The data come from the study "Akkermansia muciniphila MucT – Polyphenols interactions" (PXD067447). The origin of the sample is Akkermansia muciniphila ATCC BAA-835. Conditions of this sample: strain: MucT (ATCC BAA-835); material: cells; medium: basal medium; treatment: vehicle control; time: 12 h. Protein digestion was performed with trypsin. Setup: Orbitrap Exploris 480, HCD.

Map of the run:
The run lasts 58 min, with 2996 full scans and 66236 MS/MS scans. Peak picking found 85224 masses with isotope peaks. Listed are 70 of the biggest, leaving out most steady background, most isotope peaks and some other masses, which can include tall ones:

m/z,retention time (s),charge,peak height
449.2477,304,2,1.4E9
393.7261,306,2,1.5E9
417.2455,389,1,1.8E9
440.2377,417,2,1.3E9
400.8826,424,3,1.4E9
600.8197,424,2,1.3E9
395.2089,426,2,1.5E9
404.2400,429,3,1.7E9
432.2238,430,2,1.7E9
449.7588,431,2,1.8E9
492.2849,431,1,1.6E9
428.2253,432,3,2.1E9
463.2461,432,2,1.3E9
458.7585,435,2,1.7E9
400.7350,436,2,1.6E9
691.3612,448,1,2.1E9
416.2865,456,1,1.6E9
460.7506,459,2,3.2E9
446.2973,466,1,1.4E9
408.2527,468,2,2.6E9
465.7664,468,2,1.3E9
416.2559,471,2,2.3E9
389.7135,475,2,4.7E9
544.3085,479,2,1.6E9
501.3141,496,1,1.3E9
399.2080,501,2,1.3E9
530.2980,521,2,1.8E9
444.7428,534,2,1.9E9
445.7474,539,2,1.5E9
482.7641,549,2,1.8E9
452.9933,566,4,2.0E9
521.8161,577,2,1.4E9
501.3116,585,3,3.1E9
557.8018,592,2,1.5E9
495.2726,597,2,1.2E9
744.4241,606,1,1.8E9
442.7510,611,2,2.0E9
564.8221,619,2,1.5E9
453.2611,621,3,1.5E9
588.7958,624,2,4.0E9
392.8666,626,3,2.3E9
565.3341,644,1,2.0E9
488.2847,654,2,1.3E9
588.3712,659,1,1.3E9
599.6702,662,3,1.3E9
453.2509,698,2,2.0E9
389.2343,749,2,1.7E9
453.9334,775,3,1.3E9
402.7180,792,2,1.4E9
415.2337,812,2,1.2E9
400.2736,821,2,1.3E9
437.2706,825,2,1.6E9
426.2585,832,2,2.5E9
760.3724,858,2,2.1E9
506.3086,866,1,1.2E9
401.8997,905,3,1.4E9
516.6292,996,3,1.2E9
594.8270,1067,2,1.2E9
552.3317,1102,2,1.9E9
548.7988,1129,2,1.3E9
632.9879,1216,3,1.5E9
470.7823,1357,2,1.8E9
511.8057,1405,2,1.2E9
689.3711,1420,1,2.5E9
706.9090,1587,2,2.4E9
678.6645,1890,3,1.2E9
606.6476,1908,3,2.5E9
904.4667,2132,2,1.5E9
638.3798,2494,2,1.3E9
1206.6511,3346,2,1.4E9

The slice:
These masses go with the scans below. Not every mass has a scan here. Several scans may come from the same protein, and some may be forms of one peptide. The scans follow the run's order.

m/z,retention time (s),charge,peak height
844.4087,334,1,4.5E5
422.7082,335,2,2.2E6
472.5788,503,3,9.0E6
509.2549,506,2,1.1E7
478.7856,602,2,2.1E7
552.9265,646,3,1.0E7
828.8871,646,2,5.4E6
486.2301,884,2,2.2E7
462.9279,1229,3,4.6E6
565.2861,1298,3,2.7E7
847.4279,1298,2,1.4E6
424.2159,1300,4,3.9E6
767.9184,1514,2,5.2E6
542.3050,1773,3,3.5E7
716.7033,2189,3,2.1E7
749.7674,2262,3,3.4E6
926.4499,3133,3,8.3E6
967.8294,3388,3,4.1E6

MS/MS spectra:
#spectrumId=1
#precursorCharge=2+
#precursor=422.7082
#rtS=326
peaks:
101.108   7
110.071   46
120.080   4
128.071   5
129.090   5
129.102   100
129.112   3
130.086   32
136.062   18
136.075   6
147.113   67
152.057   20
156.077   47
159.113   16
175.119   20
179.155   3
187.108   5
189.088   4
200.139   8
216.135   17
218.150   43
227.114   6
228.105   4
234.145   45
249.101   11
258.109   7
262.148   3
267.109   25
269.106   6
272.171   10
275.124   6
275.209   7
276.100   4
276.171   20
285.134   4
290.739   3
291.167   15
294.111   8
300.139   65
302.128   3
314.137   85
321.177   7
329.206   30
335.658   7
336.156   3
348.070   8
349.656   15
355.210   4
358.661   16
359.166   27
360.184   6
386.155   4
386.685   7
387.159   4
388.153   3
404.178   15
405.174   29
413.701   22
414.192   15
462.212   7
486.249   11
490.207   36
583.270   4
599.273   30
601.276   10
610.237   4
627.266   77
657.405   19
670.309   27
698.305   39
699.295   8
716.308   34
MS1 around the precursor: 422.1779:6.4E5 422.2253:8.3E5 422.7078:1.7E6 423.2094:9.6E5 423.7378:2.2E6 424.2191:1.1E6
What each peak is: 147.113 is y1, 218.150 is y2, 355.210 is y3, 486.249 is y4, 601.276 is y5, 359.166 is b3, 490.207 is b4, 627.266 is b5, 314.137 is b5++, 698.305 is b6, 349.656 is b6++, 129.102 is y1-H2O, 130.086 is y1-NH3, 200.139 is y2-H2O, 583.270 is y5-H2O, 227.114 is b2-NH3, 610.237 is b5-NH3, 462.212 is a4, 599.273 is a5, 670.309 is a6, 413.701 is precursor-H2O++, 414.192 is precursor-NH3++, 269.106 is internal MH, 101.108 is imm(K), 110.071 is imm(H)
Top hit: SRDMHAK
Confidence: very high, 99%
From: GTPase HflX (hflX, B2UPE7)

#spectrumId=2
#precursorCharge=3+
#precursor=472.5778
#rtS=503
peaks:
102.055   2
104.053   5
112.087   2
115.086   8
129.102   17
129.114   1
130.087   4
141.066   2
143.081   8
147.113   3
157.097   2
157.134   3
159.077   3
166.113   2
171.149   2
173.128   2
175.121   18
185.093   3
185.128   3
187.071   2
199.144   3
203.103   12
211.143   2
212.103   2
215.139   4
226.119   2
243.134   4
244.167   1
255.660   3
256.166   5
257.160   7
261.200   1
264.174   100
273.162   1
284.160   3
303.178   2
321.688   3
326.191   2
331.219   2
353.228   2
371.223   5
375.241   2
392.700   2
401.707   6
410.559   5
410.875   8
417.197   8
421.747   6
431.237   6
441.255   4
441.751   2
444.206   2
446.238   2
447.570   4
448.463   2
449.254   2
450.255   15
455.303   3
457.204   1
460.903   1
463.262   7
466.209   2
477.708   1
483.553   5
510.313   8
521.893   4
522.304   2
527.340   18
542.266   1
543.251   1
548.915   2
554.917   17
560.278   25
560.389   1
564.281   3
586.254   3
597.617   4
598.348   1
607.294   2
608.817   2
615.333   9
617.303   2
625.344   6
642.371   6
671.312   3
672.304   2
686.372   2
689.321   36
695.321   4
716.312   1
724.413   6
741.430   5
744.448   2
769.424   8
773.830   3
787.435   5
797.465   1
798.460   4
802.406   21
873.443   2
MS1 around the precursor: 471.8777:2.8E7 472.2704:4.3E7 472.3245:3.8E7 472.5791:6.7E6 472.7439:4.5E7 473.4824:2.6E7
What each peak is: 175.121 is y1, 331.219 is y2, 166.113 is y2++, 273.162 is y4++, 787.435 is y6, 522.304 is y8++, 615.333 is y10++, 410.559 is y10+++, 187.071 is b2, 543.251 is b10++, 769.424 is y6-H2O, 449.254 is y7-H2O++, 159.077 is a2, 102.055 is imm(E), 112.087 is imm(R-NH3), 129.114 is imm(R)
Top hit: GEGEKQIEVDRR
Confidence: high, 90%
From: GTPase HflX (hflX, B2UPE7)
Probable second peptide in the scan: AALEEQQR [z=2] - 143.081 is b2, 256.166 is b3, 303.178 is y2, 431.237 is y3, 560.278 is y4, 689.321 is y5, 802.406 is y6, 873.443 is y7

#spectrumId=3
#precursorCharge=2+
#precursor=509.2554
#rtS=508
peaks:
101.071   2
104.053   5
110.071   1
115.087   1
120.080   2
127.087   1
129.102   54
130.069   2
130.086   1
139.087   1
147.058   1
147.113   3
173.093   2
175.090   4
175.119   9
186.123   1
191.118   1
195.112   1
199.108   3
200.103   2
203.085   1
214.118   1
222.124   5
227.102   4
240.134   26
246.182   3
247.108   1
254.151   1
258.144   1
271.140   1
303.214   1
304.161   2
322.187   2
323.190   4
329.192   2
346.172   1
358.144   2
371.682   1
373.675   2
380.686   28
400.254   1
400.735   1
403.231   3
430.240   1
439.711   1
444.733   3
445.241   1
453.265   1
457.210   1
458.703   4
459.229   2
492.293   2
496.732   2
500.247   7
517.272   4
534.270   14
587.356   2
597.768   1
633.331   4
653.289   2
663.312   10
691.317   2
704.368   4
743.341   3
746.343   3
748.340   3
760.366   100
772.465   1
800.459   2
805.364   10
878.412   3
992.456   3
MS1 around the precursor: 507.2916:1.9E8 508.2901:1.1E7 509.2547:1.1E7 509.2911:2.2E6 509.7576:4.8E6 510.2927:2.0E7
What each peak is: 175.119 is y1, 304.161 is y2, 403.231 is y3, 534.270 is y4, 663.312 is y5, 760.366 is y6, 380.686 is y6++, 444.733 is y7++, 258.144 is b2, 743.341 is y6-NH3, 371.682 is y6-H2O++, 240.134 is b2-H2O, 500.247 is precursor-H2O++, 199.108 is internal PE-CO, 227.102 is internal PE, 358.144 is internal PEM, 457.210 is internal PEMV, 104.053 is imm(M)
Top hit: EKPEMVER
Confidence: very high, 99%
From: GTPase HflX (hflX, B2UPE7)

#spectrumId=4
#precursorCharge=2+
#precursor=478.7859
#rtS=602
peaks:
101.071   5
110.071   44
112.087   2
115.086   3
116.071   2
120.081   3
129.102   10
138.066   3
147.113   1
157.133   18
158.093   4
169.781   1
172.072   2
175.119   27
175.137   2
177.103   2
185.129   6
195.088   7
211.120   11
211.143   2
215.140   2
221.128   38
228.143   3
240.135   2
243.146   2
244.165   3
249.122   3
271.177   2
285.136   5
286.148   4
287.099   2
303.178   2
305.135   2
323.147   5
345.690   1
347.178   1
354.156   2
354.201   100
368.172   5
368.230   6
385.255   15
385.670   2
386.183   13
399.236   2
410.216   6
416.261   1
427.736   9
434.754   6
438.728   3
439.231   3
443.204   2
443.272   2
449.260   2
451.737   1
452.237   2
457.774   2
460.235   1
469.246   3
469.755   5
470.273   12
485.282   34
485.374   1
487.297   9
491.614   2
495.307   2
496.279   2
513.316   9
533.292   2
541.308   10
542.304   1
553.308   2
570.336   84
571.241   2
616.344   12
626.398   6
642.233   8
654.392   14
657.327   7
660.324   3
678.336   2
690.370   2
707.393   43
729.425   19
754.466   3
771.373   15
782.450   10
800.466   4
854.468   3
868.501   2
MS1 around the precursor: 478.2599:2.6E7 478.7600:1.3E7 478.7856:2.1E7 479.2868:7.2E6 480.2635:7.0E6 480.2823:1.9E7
What each peak is: 175.119 is y1, 303.178 is y2, 416.261 is y3, 487.297 is y4, 616.344 is y5, 729.425 is y6, 443.272 is y7++, 228.143 is b2, 470.273 is b4, 541.308 is b5, 654.392 is b6, 782.450 is b7, 158.093 is y1-NH3, 286.148 is y2-NH3, 399.236 is y3-NH3, 868.501 is y7-NH3, 434.754 is y7-NH3++, 211.120 is b2-NH3, 513.316 is a5, 626.398 is a6, 101.071 is imm(Q), 112.087 is imm(R-NH3)
Top hit: ARIEAIQR
Confidence: very high, 99%
From: GTPase HflX (hflX, B2UPE7)

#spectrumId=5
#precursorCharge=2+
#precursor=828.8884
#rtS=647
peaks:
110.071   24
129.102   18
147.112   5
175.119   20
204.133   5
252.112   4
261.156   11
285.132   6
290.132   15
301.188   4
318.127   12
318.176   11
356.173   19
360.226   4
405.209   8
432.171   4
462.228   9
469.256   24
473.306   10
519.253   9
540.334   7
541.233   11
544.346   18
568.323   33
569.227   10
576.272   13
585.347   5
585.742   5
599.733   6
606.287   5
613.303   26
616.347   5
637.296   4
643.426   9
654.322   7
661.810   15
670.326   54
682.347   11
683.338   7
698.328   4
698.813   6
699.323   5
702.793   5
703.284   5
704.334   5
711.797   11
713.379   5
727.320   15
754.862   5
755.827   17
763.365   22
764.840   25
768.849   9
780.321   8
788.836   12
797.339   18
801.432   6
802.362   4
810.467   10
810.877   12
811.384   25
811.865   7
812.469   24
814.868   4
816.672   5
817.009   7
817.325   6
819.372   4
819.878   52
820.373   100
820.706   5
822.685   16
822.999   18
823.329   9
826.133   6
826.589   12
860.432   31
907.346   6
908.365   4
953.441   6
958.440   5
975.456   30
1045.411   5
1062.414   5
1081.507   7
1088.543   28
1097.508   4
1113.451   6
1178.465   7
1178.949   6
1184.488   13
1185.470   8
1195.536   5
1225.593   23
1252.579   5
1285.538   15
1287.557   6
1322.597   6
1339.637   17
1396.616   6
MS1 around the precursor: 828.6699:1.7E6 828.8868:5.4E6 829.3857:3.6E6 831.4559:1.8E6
What each peak is: 147.112 is y1, 204.133 is y2, 261.156 is y3, 318.176 is y4, 405.209 is y5, 462.228 is y6, 519.253 is y7, 576.272 is y8, 704.334 is y9, 860.432 is y10, 975.456 is y11, 1088.543 is y12, 1225.593 is y13, 613.303 is y13++, 1339.637 is y14, 670.326 is y14++, 763.365 is y15++, 318.127 is b2, 432.171 is b3, 569.227 is b4, 797.339 is b6, 953.441 is b7, 1081.507 is b8, 1195.536 is b10, 1252.579 is b11, 1396.616 is b13, 698.813 is b13++, 727.320 is b14++, 755.827 is b15++, 129.102 is y1-H2O, 958.440 is y11-NH3, 661.810 is y14-NH3++, 754.862 is y15-NH3++, 780.321 is b6-NH3, 290.132 is a2, 541.233 is a4, 819.878 is precursor-H2O++, 820.373 is precursor-NH3++, 110.071 is imm(H)
Top hit: MWNHLDRQGGGSGGGK
Confidence: very high, 99%
From: GTPase HflX (hflX, B2UPE7)

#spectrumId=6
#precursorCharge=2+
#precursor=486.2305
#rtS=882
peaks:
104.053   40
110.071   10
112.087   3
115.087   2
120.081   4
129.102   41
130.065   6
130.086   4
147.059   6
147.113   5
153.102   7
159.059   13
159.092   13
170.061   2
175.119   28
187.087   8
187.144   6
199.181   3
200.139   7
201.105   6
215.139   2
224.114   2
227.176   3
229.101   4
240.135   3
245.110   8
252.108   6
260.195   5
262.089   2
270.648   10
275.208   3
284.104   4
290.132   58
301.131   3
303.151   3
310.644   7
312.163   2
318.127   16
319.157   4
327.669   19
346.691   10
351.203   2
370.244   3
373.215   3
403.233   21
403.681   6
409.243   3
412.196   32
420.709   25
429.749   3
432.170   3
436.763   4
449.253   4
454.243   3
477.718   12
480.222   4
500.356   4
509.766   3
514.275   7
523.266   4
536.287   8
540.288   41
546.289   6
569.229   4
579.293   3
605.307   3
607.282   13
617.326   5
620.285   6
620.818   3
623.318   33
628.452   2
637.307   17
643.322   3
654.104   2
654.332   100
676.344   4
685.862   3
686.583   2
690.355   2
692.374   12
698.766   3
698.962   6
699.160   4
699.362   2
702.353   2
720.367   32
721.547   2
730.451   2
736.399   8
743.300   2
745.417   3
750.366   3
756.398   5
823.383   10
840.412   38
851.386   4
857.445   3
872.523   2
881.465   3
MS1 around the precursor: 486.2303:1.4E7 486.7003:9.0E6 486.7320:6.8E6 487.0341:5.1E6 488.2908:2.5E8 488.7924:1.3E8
Compared with scan 5, the neutral mass is about 685.32 Da lighter. The peaks in common include that scan's b2, b3 and b4. Moved by the same mass, divided by the ion's charge: scan 5's y10 to 175.119 (y1 here), y12 to 403.233 (y3 here), y13 to 540.288 (y4 here), y13++ to 270.648 (y4++ here), y14 to 654.332 (y5 here).
What each peak is: 175.119 is y1, 403.233 is y3, 540.288 is y4, 270.648 is y4++, 654.332 is y5, 327.669 is y5++, 840.412 is y6, 420.709 is y6++, 318.127 is b2, 432.170 is b3, 569.229 is b4, 523.266 is y4-NH3, 637.307 is y5-NH3, 319.157 is y5-NH3++, 823.383 is y6-NH3, 412.196 is y6-NH3++, 290.132 is a2, 477.718 is precursor-NH3++, 224.114 is internal NH-CO, 252.108 is internal NH, 301.131 is internal WN, 480.222 is internal NHLD, 104.053 is imm(M), 110.071 is imm(H), 112.087 is imm(R-NH3), 159.092 is imm(W)
Top hit: MWNHLDR
Confidence: very high, 99%
From: GTPase HflX (hflX, B2UPE7)

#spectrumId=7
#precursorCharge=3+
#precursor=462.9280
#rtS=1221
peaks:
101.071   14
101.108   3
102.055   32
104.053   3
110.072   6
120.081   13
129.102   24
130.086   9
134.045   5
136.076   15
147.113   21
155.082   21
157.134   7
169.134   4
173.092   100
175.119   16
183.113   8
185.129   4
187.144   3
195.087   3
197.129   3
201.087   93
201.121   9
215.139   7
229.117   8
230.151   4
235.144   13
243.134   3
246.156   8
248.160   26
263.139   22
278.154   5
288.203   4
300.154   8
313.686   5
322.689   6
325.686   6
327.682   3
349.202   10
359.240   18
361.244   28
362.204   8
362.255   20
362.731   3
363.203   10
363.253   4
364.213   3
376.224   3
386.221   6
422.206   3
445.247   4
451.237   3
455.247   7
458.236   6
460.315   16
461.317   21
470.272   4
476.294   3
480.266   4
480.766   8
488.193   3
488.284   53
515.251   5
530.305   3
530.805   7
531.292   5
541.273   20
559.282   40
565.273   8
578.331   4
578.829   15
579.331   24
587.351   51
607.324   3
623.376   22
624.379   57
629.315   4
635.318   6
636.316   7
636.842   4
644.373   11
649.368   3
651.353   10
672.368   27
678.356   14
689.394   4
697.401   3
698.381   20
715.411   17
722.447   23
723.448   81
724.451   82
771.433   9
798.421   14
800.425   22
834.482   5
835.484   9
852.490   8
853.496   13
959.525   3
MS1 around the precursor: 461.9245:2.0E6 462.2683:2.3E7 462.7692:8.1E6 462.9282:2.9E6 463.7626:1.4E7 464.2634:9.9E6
What each peak is: 175.119 is y1, 246.156 is y2, 359.240 is y3, 488.284 is y4, 587.351 is y5, 715.411 is y6, 458.236 is b4, 559.282 is b5, 672.368 is b6, 800.425 is b7, 470.272 is y4-H2O, 697.401 is y6-H2O, 698.381 is y6-NH3, 349.202 is y6-H2O++, 541.273 is b5-H2O, 327.682 is b6-H2O++, 531.292 is a5, 644.373 is a6, 101.071 is imm(Q), 102.055 is imm(E)
Top hit: TREATLQVELAR
Confidence: very high, 99%
From: GTPase HflX (hflX, B2UPE7)
Probable second peptide in the scan: AEVYVLTK [z=2] - 147.113 is y1, 201.087 is b2, 248.160 is y2, 300.154 is b3, 361.244 is y3, 460.315 is y4, 623.376 is y5, 722.447 is y6

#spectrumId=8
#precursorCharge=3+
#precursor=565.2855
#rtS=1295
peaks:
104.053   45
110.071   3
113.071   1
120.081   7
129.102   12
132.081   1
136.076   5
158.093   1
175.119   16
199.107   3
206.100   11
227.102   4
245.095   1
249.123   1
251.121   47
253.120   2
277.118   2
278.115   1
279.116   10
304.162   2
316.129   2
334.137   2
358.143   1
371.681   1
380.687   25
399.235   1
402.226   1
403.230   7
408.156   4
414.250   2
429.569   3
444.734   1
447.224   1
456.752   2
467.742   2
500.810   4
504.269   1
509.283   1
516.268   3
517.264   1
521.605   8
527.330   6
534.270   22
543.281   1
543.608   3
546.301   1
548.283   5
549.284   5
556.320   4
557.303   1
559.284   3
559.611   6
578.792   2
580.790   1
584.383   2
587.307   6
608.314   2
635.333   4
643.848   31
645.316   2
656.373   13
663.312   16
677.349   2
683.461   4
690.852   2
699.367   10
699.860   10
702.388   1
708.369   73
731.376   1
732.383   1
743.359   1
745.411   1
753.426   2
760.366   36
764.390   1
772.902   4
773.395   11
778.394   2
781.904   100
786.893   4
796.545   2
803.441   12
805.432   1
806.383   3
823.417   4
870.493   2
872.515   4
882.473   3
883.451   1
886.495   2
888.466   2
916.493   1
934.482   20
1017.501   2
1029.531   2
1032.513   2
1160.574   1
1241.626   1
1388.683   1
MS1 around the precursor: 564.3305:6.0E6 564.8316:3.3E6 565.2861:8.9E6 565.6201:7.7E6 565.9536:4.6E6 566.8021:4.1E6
Against scan 3, the neutral mass is about 676.34 Da heavier. The peaks in common include scan 3's y1, y2, y3, y4, y5, y6, y6++ and y7++. Shifted by that mass: that scan's b2 to 934.482 (b7 here).
What each peak is: 175.119 is y1, 304.162 is y2, 403.230 is y3, 534.270 is y4, 663.312 is y5, 760.366 is y6, 380.687 is y6++, 888.466 is y7, 444.734 is y7++, 1017.501 is y8, 587.307 is y9++, 643.848 is y10++, 429.569 is y10+++, 708.369 is y11++, 781.904 is y12++, 521.605 is y12+++, 279.116 is b2, 408.156 is b3, 677.349 is b5, 806.383 is b6, 934.482 is b7, 467.742 is b7++, 516.268 is b8++, 1160.574 is b9, 580.790 is b9++, 158.093 is y1-NH3, 371.681 is y6-H2O++, 578.792 is y9-NH3++, 635.333 is y10-NH3++, 699.367 is y11-H2O++, 699.860 is y11-NH3++, 772.902 is y12-H2O++, 773.395 is y12-NH3++, 251.121 is a2, 778.394 is a6, 559.284 is precursor-H2O+++, 559.611 is precursor-NH3+++, 199.107 is internal PE-CO, 227.102 is internal PE, 249.123 is internal FE-CO, 277.118 is internal FE, 358.143 is internal PEM, 399.235 is internal EIR, 527.330 is internal IREK, 546.301 is internal FEIR, 104.053 is imm(M), 120.081 is imm(F)
Top hit: MFEIREKPEMVER
Confidence: very high, 99%
From: GTPase HflX (hflX, B2UPE7)

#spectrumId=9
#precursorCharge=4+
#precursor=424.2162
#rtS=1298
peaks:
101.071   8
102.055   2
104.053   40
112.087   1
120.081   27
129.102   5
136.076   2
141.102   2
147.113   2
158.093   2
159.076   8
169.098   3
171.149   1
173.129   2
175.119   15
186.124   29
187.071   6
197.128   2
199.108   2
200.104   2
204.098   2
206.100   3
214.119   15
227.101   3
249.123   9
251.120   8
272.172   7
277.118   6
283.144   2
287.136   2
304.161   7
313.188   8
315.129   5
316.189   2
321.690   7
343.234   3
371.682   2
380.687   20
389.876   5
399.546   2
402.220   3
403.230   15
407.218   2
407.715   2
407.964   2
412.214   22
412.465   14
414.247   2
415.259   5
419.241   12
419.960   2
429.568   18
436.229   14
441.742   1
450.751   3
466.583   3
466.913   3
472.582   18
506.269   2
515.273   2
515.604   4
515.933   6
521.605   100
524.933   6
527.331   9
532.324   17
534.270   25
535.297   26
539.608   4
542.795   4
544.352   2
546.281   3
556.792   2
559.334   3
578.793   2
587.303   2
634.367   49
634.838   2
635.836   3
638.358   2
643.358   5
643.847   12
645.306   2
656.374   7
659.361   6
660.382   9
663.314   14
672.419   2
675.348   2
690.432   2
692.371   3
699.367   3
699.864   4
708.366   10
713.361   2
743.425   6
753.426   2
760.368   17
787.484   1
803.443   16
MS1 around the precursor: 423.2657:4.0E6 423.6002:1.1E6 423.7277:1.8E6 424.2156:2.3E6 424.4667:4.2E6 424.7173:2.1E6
Same neutral mass as scan 8, in a different charge state and at about the same time. The peaks in common include that scan's y5, y6, y6++, y9++, y10++, y10+++, y11++ and y12+++.
What each peak is: 175.119 is y1, 304.161 is y2, 403.230 is y3, 534.270 is y4, 663.314 is y5, 760.368 is y6, 380.687 is y6++, 587.303 is y9++, 643.847 is y10++, 429.568 is y10+++, 708.366 is y11++, 472.582 is y11+++, 521.605 is y12+++, 158.093 is y1-NH3, 287.136 is y2-NH3, 645.306 is y5-H2O, 371.682 is y6-H2O++, 578.793 is y9-NH3++, 634.838 is y10-H2O++, 699.367 is y11-H2O++, 251.120 is a2, 419.960 is precursor-NH3++++, 199.108 is internal PE-CO, 227.101 is internal PE, 249.123 is internal FE-CO, 277.118 is internal FE, 414.247 is internal REK, 527.331 is internal IREK, 102.055 is imm(E), 104.053 is imm(M), 112.087 is imm(R-NH3), 120.081 is imm(F), 699.864 is y11-H2O++ 13C
Top hit: MFEIREKPEMVER
Confidence: very high, 99%
From: GTPase HflX (hflX, B2UPE7)
Probable second peptide in the scan: NVVVGFGR [z=2] - 214.119 is b2, 313.188 is b3, 436.229 is y4, 535.297 is y5, 634.367 is y6

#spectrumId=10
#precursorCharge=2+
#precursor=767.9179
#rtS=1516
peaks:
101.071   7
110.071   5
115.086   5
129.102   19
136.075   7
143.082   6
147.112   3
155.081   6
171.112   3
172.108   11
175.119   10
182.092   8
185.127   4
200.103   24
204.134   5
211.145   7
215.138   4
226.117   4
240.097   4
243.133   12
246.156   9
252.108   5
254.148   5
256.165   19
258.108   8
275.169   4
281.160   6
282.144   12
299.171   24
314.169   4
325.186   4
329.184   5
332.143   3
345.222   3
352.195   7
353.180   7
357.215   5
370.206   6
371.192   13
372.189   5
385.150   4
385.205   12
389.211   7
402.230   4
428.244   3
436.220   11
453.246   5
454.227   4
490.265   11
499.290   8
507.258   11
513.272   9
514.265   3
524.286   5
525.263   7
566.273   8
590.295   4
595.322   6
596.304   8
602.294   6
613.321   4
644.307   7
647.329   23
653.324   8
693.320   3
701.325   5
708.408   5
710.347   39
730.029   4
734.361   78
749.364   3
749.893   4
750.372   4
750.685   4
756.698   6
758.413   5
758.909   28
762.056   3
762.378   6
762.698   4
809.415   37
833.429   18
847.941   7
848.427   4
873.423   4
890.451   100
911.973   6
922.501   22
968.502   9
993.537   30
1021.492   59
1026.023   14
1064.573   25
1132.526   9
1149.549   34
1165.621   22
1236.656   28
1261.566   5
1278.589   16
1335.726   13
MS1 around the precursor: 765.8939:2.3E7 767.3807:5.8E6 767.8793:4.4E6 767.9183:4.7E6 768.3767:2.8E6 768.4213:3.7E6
What each peak is: 147.112 is y1, 204.134 is y2, 275.169 is y3, 389.211 is y4, 490.265 is y5, 653.324 is y6, 710.347 is y7, 809.415 is y8, 922.501 is y9, 993.537 is y10, 1064.573 is y11, 1165.621 is y12, 1236.656 is y13, 1335.726 is y14, 200.103 is b2, 299.171 is b3, 370.206 is b4, 129.102 is y1-H2O, 372.189 is y4-NH3, 693.320 is y7-NH3, 182.092 is b2-H2O, 281.160 is b3-H2O, 282.144 is b3-NH3, 352.195 is b4-H2O, 353.180 is b4-NH3, 453.246 is b5-H2O, 454.227 is b5-NH3, 524.286 is b6-H2O, 525.263 is b6-NH3, 595.322 is b7-H2O, 596.304 is b7-NH3, 708.408 is b8-H2O, 101.071 is a1, 172.108 is a2, 758.909 is precursor-H2O++, 357.215 is internal TAAI, 136.075 is imm(Y)
Top hit: QAVATAAIVGYTNAGK
Confidence: very high, 99%
From: GTPase HflX (hflX, B2UPE7)
Probable second peptide in the scan: AALEQMGVSGNMVAR [z=2] - 143.082 is b2, 175.119 is y1, 246.156 is y2, 256.165 is b3, 345.222 is y3, 385.205 is b4, 644.307 is b6, 647.329 is y6, 701.325 is b7, 734.361 is y7, 833.429 is y8, 890.451 is y9, 1021.492 is y10, 1149.549 is y11, 1278.589 is y12

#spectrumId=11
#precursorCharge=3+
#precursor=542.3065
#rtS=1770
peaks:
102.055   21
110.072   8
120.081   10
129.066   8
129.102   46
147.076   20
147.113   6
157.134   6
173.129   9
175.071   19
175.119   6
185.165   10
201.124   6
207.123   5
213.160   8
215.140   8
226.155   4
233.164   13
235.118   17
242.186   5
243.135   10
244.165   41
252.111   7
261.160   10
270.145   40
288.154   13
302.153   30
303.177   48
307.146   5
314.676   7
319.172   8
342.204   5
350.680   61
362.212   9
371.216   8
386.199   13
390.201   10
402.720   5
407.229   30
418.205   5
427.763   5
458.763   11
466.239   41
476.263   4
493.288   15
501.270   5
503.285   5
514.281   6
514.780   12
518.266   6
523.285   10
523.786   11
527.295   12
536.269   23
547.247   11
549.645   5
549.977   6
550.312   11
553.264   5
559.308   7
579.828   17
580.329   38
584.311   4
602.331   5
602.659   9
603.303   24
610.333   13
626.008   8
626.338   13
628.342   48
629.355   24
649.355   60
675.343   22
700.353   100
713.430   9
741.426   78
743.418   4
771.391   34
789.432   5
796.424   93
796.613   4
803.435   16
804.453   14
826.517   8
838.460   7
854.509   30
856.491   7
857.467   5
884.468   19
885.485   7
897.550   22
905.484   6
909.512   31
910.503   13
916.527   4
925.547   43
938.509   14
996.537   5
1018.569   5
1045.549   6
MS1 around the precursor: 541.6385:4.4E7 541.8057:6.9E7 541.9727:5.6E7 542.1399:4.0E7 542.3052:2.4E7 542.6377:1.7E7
What each peak is: 175.119 is y1, 319.172 is y3, 466.239 is y4, 603.303 is y5, 302.153 is y5++, 700.353 is y6, 350.680 is y6++, 771.391 is y7, 386.199 is y7++, 884.468 is y8, 527.295 is b5, 628.342 is b6, 314.676 is b6++, 741.426 is b7, 371.216 is b7++, 854.509 is b8, 427.763 is b8++, 925.547 is b9, 580.329 is b11++, 610.333 is b6-H2O, 362.212 is b7-H2O++, 503.285 is b10-NH3++, 713.430 is a7, 826.517 is a8, 897.550 is a9, 102.055 is imm(E), 110.072 is imm(H), 120.081 is imm(F)
Top hit: RGALETLLAPHFSGR
Confidence: high, 90%
From: GTPase HflX (hflX, B2UPE7)
Probable second peptide in the scan: SSLFIEYPK [z=2] - 147.113 is y1, 175.071 is b2, 244.165 is y2, 288.154 is b3, 407.229 is y3, 536.269 is y4, 649.355 is y5, 796.424 is y6, 909.512 is y7, 996.537 is y8

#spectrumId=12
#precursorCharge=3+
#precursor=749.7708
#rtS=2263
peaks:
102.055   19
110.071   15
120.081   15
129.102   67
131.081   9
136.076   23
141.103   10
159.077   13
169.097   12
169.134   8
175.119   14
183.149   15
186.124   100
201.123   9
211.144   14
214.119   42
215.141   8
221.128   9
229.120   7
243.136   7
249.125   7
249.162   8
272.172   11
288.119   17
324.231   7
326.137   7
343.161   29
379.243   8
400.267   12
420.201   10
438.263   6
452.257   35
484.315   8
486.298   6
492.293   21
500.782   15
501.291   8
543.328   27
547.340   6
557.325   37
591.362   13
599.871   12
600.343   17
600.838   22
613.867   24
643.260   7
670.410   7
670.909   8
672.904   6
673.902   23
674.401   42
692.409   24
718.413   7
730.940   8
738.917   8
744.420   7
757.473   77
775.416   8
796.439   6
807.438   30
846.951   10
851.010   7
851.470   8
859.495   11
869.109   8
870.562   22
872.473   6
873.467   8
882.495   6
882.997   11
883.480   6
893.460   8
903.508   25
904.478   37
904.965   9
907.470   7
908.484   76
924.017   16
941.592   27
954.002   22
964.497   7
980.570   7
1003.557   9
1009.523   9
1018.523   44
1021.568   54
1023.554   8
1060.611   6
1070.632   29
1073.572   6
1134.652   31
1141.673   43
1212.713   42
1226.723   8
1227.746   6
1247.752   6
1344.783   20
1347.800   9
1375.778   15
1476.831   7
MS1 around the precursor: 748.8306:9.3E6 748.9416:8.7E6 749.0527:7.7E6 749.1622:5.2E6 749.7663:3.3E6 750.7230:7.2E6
What each peak is: 175.119 is y1, 492.293 is y4, 591.362 is y5, 692.409 is y6, 807.438 is y7, 908.484 is y8, 1021.568 is y9, 1134.652 is y10, 1344.783 is y12, 672.904 is y12++, 882.495 is y16++, 1003.557 is y18++, 484.315 is b4, 903.508 is b8, 452.257 is b8++, 500.782 is b9++, 557.325 is b10++, 1226.723 is b11, 613.867 is b11++, 670.410 is b12++, 674.401 is y6-H2O, 324.231 is internal PLL, 420.201 is internal PHGQ, 102.055 is imm(E), 110.071 is imm(H), 120.081 is imm(F), 670.909 is b12++ 13C, 882.997 is y16++ 13C
Top hit: KIELPHGQPLLLTDTVGFIR
Confidence: very high, 99%
From: GTPase HflX (hflX, B2UPE7)
Probable second peptide in the scan: NVEVDTDTYAAEALPLFKPR [z=3] - 214.119 is b2, 272.172 is y2, 343.161 is b3, 400.267 is y3, 547.340 is y4, 757.473 is y6, 870.562 is y7, 941.592 is y8, 1070.632 is y9, 1141.673 is y10, 1212.713 is y11, 1375.778 is y12, 1476.831 is y13

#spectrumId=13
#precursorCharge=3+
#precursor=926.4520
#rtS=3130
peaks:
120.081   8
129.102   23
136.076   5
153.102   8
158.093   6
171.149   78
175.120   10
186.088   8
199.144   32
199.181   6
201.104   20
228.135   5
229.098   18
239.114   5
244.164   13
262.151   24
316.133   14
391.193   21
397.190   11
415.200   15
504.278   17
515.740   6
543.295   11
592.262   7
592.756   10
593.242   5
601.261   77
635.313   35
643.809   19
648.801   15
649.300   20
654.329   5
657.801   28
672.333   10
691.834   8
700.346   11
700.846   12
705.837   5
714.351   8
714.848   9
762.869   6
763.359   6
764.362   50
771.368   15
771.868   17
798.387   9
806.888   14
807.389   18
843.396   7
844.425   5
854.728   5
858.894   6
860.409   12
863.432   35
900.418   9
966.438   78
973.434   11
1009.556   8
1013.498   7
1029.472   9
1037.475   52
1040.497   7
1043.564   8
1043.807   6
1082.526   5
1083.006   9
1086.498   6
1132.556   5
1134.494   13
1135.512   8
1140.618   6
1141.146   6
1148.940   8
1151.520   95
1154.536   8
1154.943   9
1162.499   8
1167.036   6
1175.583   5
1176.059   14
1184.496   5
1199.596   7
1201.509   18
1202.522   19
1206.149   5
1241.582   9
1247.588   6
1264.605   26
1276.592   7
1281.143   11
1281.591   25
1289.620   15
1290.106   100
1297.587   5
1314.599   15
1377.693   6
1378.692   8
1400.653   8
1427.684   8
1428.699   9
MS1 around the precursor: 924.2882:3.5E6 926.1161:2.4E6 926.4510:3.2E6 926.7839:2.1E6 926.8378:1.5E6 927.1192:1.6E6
What each peak is: 175.120 is y1, 262.151 is y2, 391.193 is y3, 504.278 is y4, 635.313 is y5, 764.362 is y6, 863.432 is y7, 966.438 is y8, 1037.475 is y9, 1151.520 is y10, 1264.605 is y11, 1377.693 is y12, 1083.006 is y20++, 1176.059 is y22++, 1241.582 is y23++, 1290.106 is y24++, 199.144 is b2, 1400.653 is b14, 158.093 is y1-NH3, 1134.494 is y10-NH3, 1247.588 is y11-NH3, 1167.036 is y22-H2O++, 1281.591 is y24-NH3++, 1082.526 is b11-NH3, 171.149 is a2, 186.088 is internal NA, 228.135 is internal LN, 316.133 is internal PMS, 415.200 is internal VPMS, 543.295 is internal PMSVK, 1378.692 is y12 13C
Top hit: VVPMSVKEGN(+0.98)GEGDLLNACVEMLESR
Confidence: moderate, 75%
From: GTPase HflX (hflX, B2UPE7), if the peptide is right

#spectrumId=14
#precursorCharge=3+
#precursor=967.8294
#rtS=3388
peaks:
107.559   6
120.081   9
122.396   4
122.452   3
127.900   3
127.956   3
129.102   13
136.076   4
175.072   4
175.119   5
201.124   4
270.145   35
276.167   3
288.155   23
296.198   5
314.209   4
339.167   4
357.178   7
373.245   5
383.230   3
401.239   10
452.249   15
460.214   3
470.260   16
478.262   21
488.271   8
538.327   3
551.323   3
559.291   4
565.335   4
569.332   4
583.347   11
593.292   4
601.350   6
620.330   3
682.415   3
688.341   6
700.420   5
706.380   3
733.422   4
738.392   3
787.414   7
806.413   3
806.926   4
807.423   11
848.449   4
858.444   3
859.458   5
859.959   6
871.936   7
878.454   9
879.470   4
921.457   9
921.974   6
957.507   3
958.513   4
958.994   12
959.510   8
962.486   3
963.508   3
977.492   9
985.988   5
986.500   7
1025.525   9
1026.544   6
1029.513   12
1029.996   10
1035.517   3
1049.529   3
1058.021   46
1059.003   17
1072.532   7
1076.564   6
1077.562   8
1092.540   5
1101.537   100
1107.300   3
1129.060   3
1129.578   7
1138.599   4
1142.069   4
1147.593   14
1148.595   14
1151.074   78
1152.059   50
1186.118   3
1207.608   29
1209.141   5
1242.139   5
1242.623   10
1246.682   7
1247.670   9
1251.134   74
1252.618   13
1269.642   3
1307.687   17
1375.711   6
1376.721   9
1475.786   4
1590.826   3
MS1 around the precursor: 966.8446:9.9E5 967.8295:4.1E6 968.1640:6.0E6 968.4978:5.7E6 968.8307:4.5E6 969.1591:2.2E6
What each peak is: 175.119 is y1, 276.167 is y2, 478.262 is y4, 593.292 is y5, 706.380 is y6, 807.423 is y7, 878.454 is y8, 1025.525 is y9, 1138.599 is y10, 1269.642 is y11, 806.413 is y14++, 871.936 is y15++, 921.457 is y16++, 985.988 is y17++, 1029.513 is y18++, 1058.021 is y19++, 1101.537 is y20++, 1151.074 is y21++, 1207.608 is y22++, 1251.134 is y23++, 1307.687 is y24++, 175.072 is b2, 288.155 is b3, 401.239 is b4, 488.271 is b5, 601.350 is b6, 700.420 is b7, 1252.618 is y11-NH3, 977.492 is y17-NH3++, 1092.540 is y20-H2O++, 1142.069 is y21-H2O++, 1242.139 is y23-H2O++, 1242.623 is y23-NH3++, 270.145 is b3-H2O, 383.230 is b4-H2O, 470.260 is b5-H2O, 583.347 is b6-H2O, 682.415 is b7-H2O, 373.245 is a4, 201.124 is internal SL, 296.198 is internal SLL-H2O, 314.209 is internal SLL, 120.081 is imm(F)
Top hit: SSLLSLVSGSEVMARDMLFATLDTTTR
Confidence: very high, 99%
From: GTPase HflX (hflX, B2UPE7)

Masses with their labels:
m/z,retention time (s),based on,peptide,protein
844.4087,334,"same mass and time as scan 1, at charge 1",SRDMHAK,hflX
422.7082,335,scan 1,SRDMHAK,hflX
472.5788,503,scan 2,GEGEKQIEVDRR,hflX
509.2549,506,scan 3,EKPEMVER,hflX
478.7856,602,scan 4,ARIEAIQR,hflX
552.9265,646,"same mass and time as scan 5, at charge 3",MWNHLDRQGGGSGGGK,hflX
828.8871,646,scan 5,MWNHLDRQGGGSGGGK,hflX
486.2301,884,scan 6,MWNHLDR,hflX
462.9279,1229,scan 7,TREATLQVELAR,hflX
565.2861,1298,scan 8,MFEIREKPEMVER,hflX
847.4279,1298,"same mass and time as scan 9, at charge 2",MFEIREKPEMVER,hflX
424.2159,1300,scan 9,MFEIREKPEMVER,hflX
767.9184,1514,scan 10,QAVATAAIVGYTNAGK,hflX
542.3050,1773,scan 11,RGALETLLAPHFSGR,hflX
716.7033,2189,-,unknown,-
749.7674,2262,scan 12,KIELPHGQPLLLTDTVGFIR,hflX
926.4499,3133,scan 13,VVPMSVKEGN(+0.98)GEGDLLNACVEMLESR (uncertain),"hflX, if the peptide is right"
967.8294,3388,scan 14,SSLLSLVSGSEVMARDMLFATLDTTTR,hflX

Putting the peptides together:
- Scans 1, 2, 3, 4, 5, 6, 7, 8, 9, 10, 11, 12 and 14: 12 peptides of GTPase HflX (hflX, B2UPE7). These scans cover residues 1-13, 55-61, 123-134, 145-160, 168-179, 183-190, 209-271 and 341-355 of its 437 residues. Scan 13 may belong here too.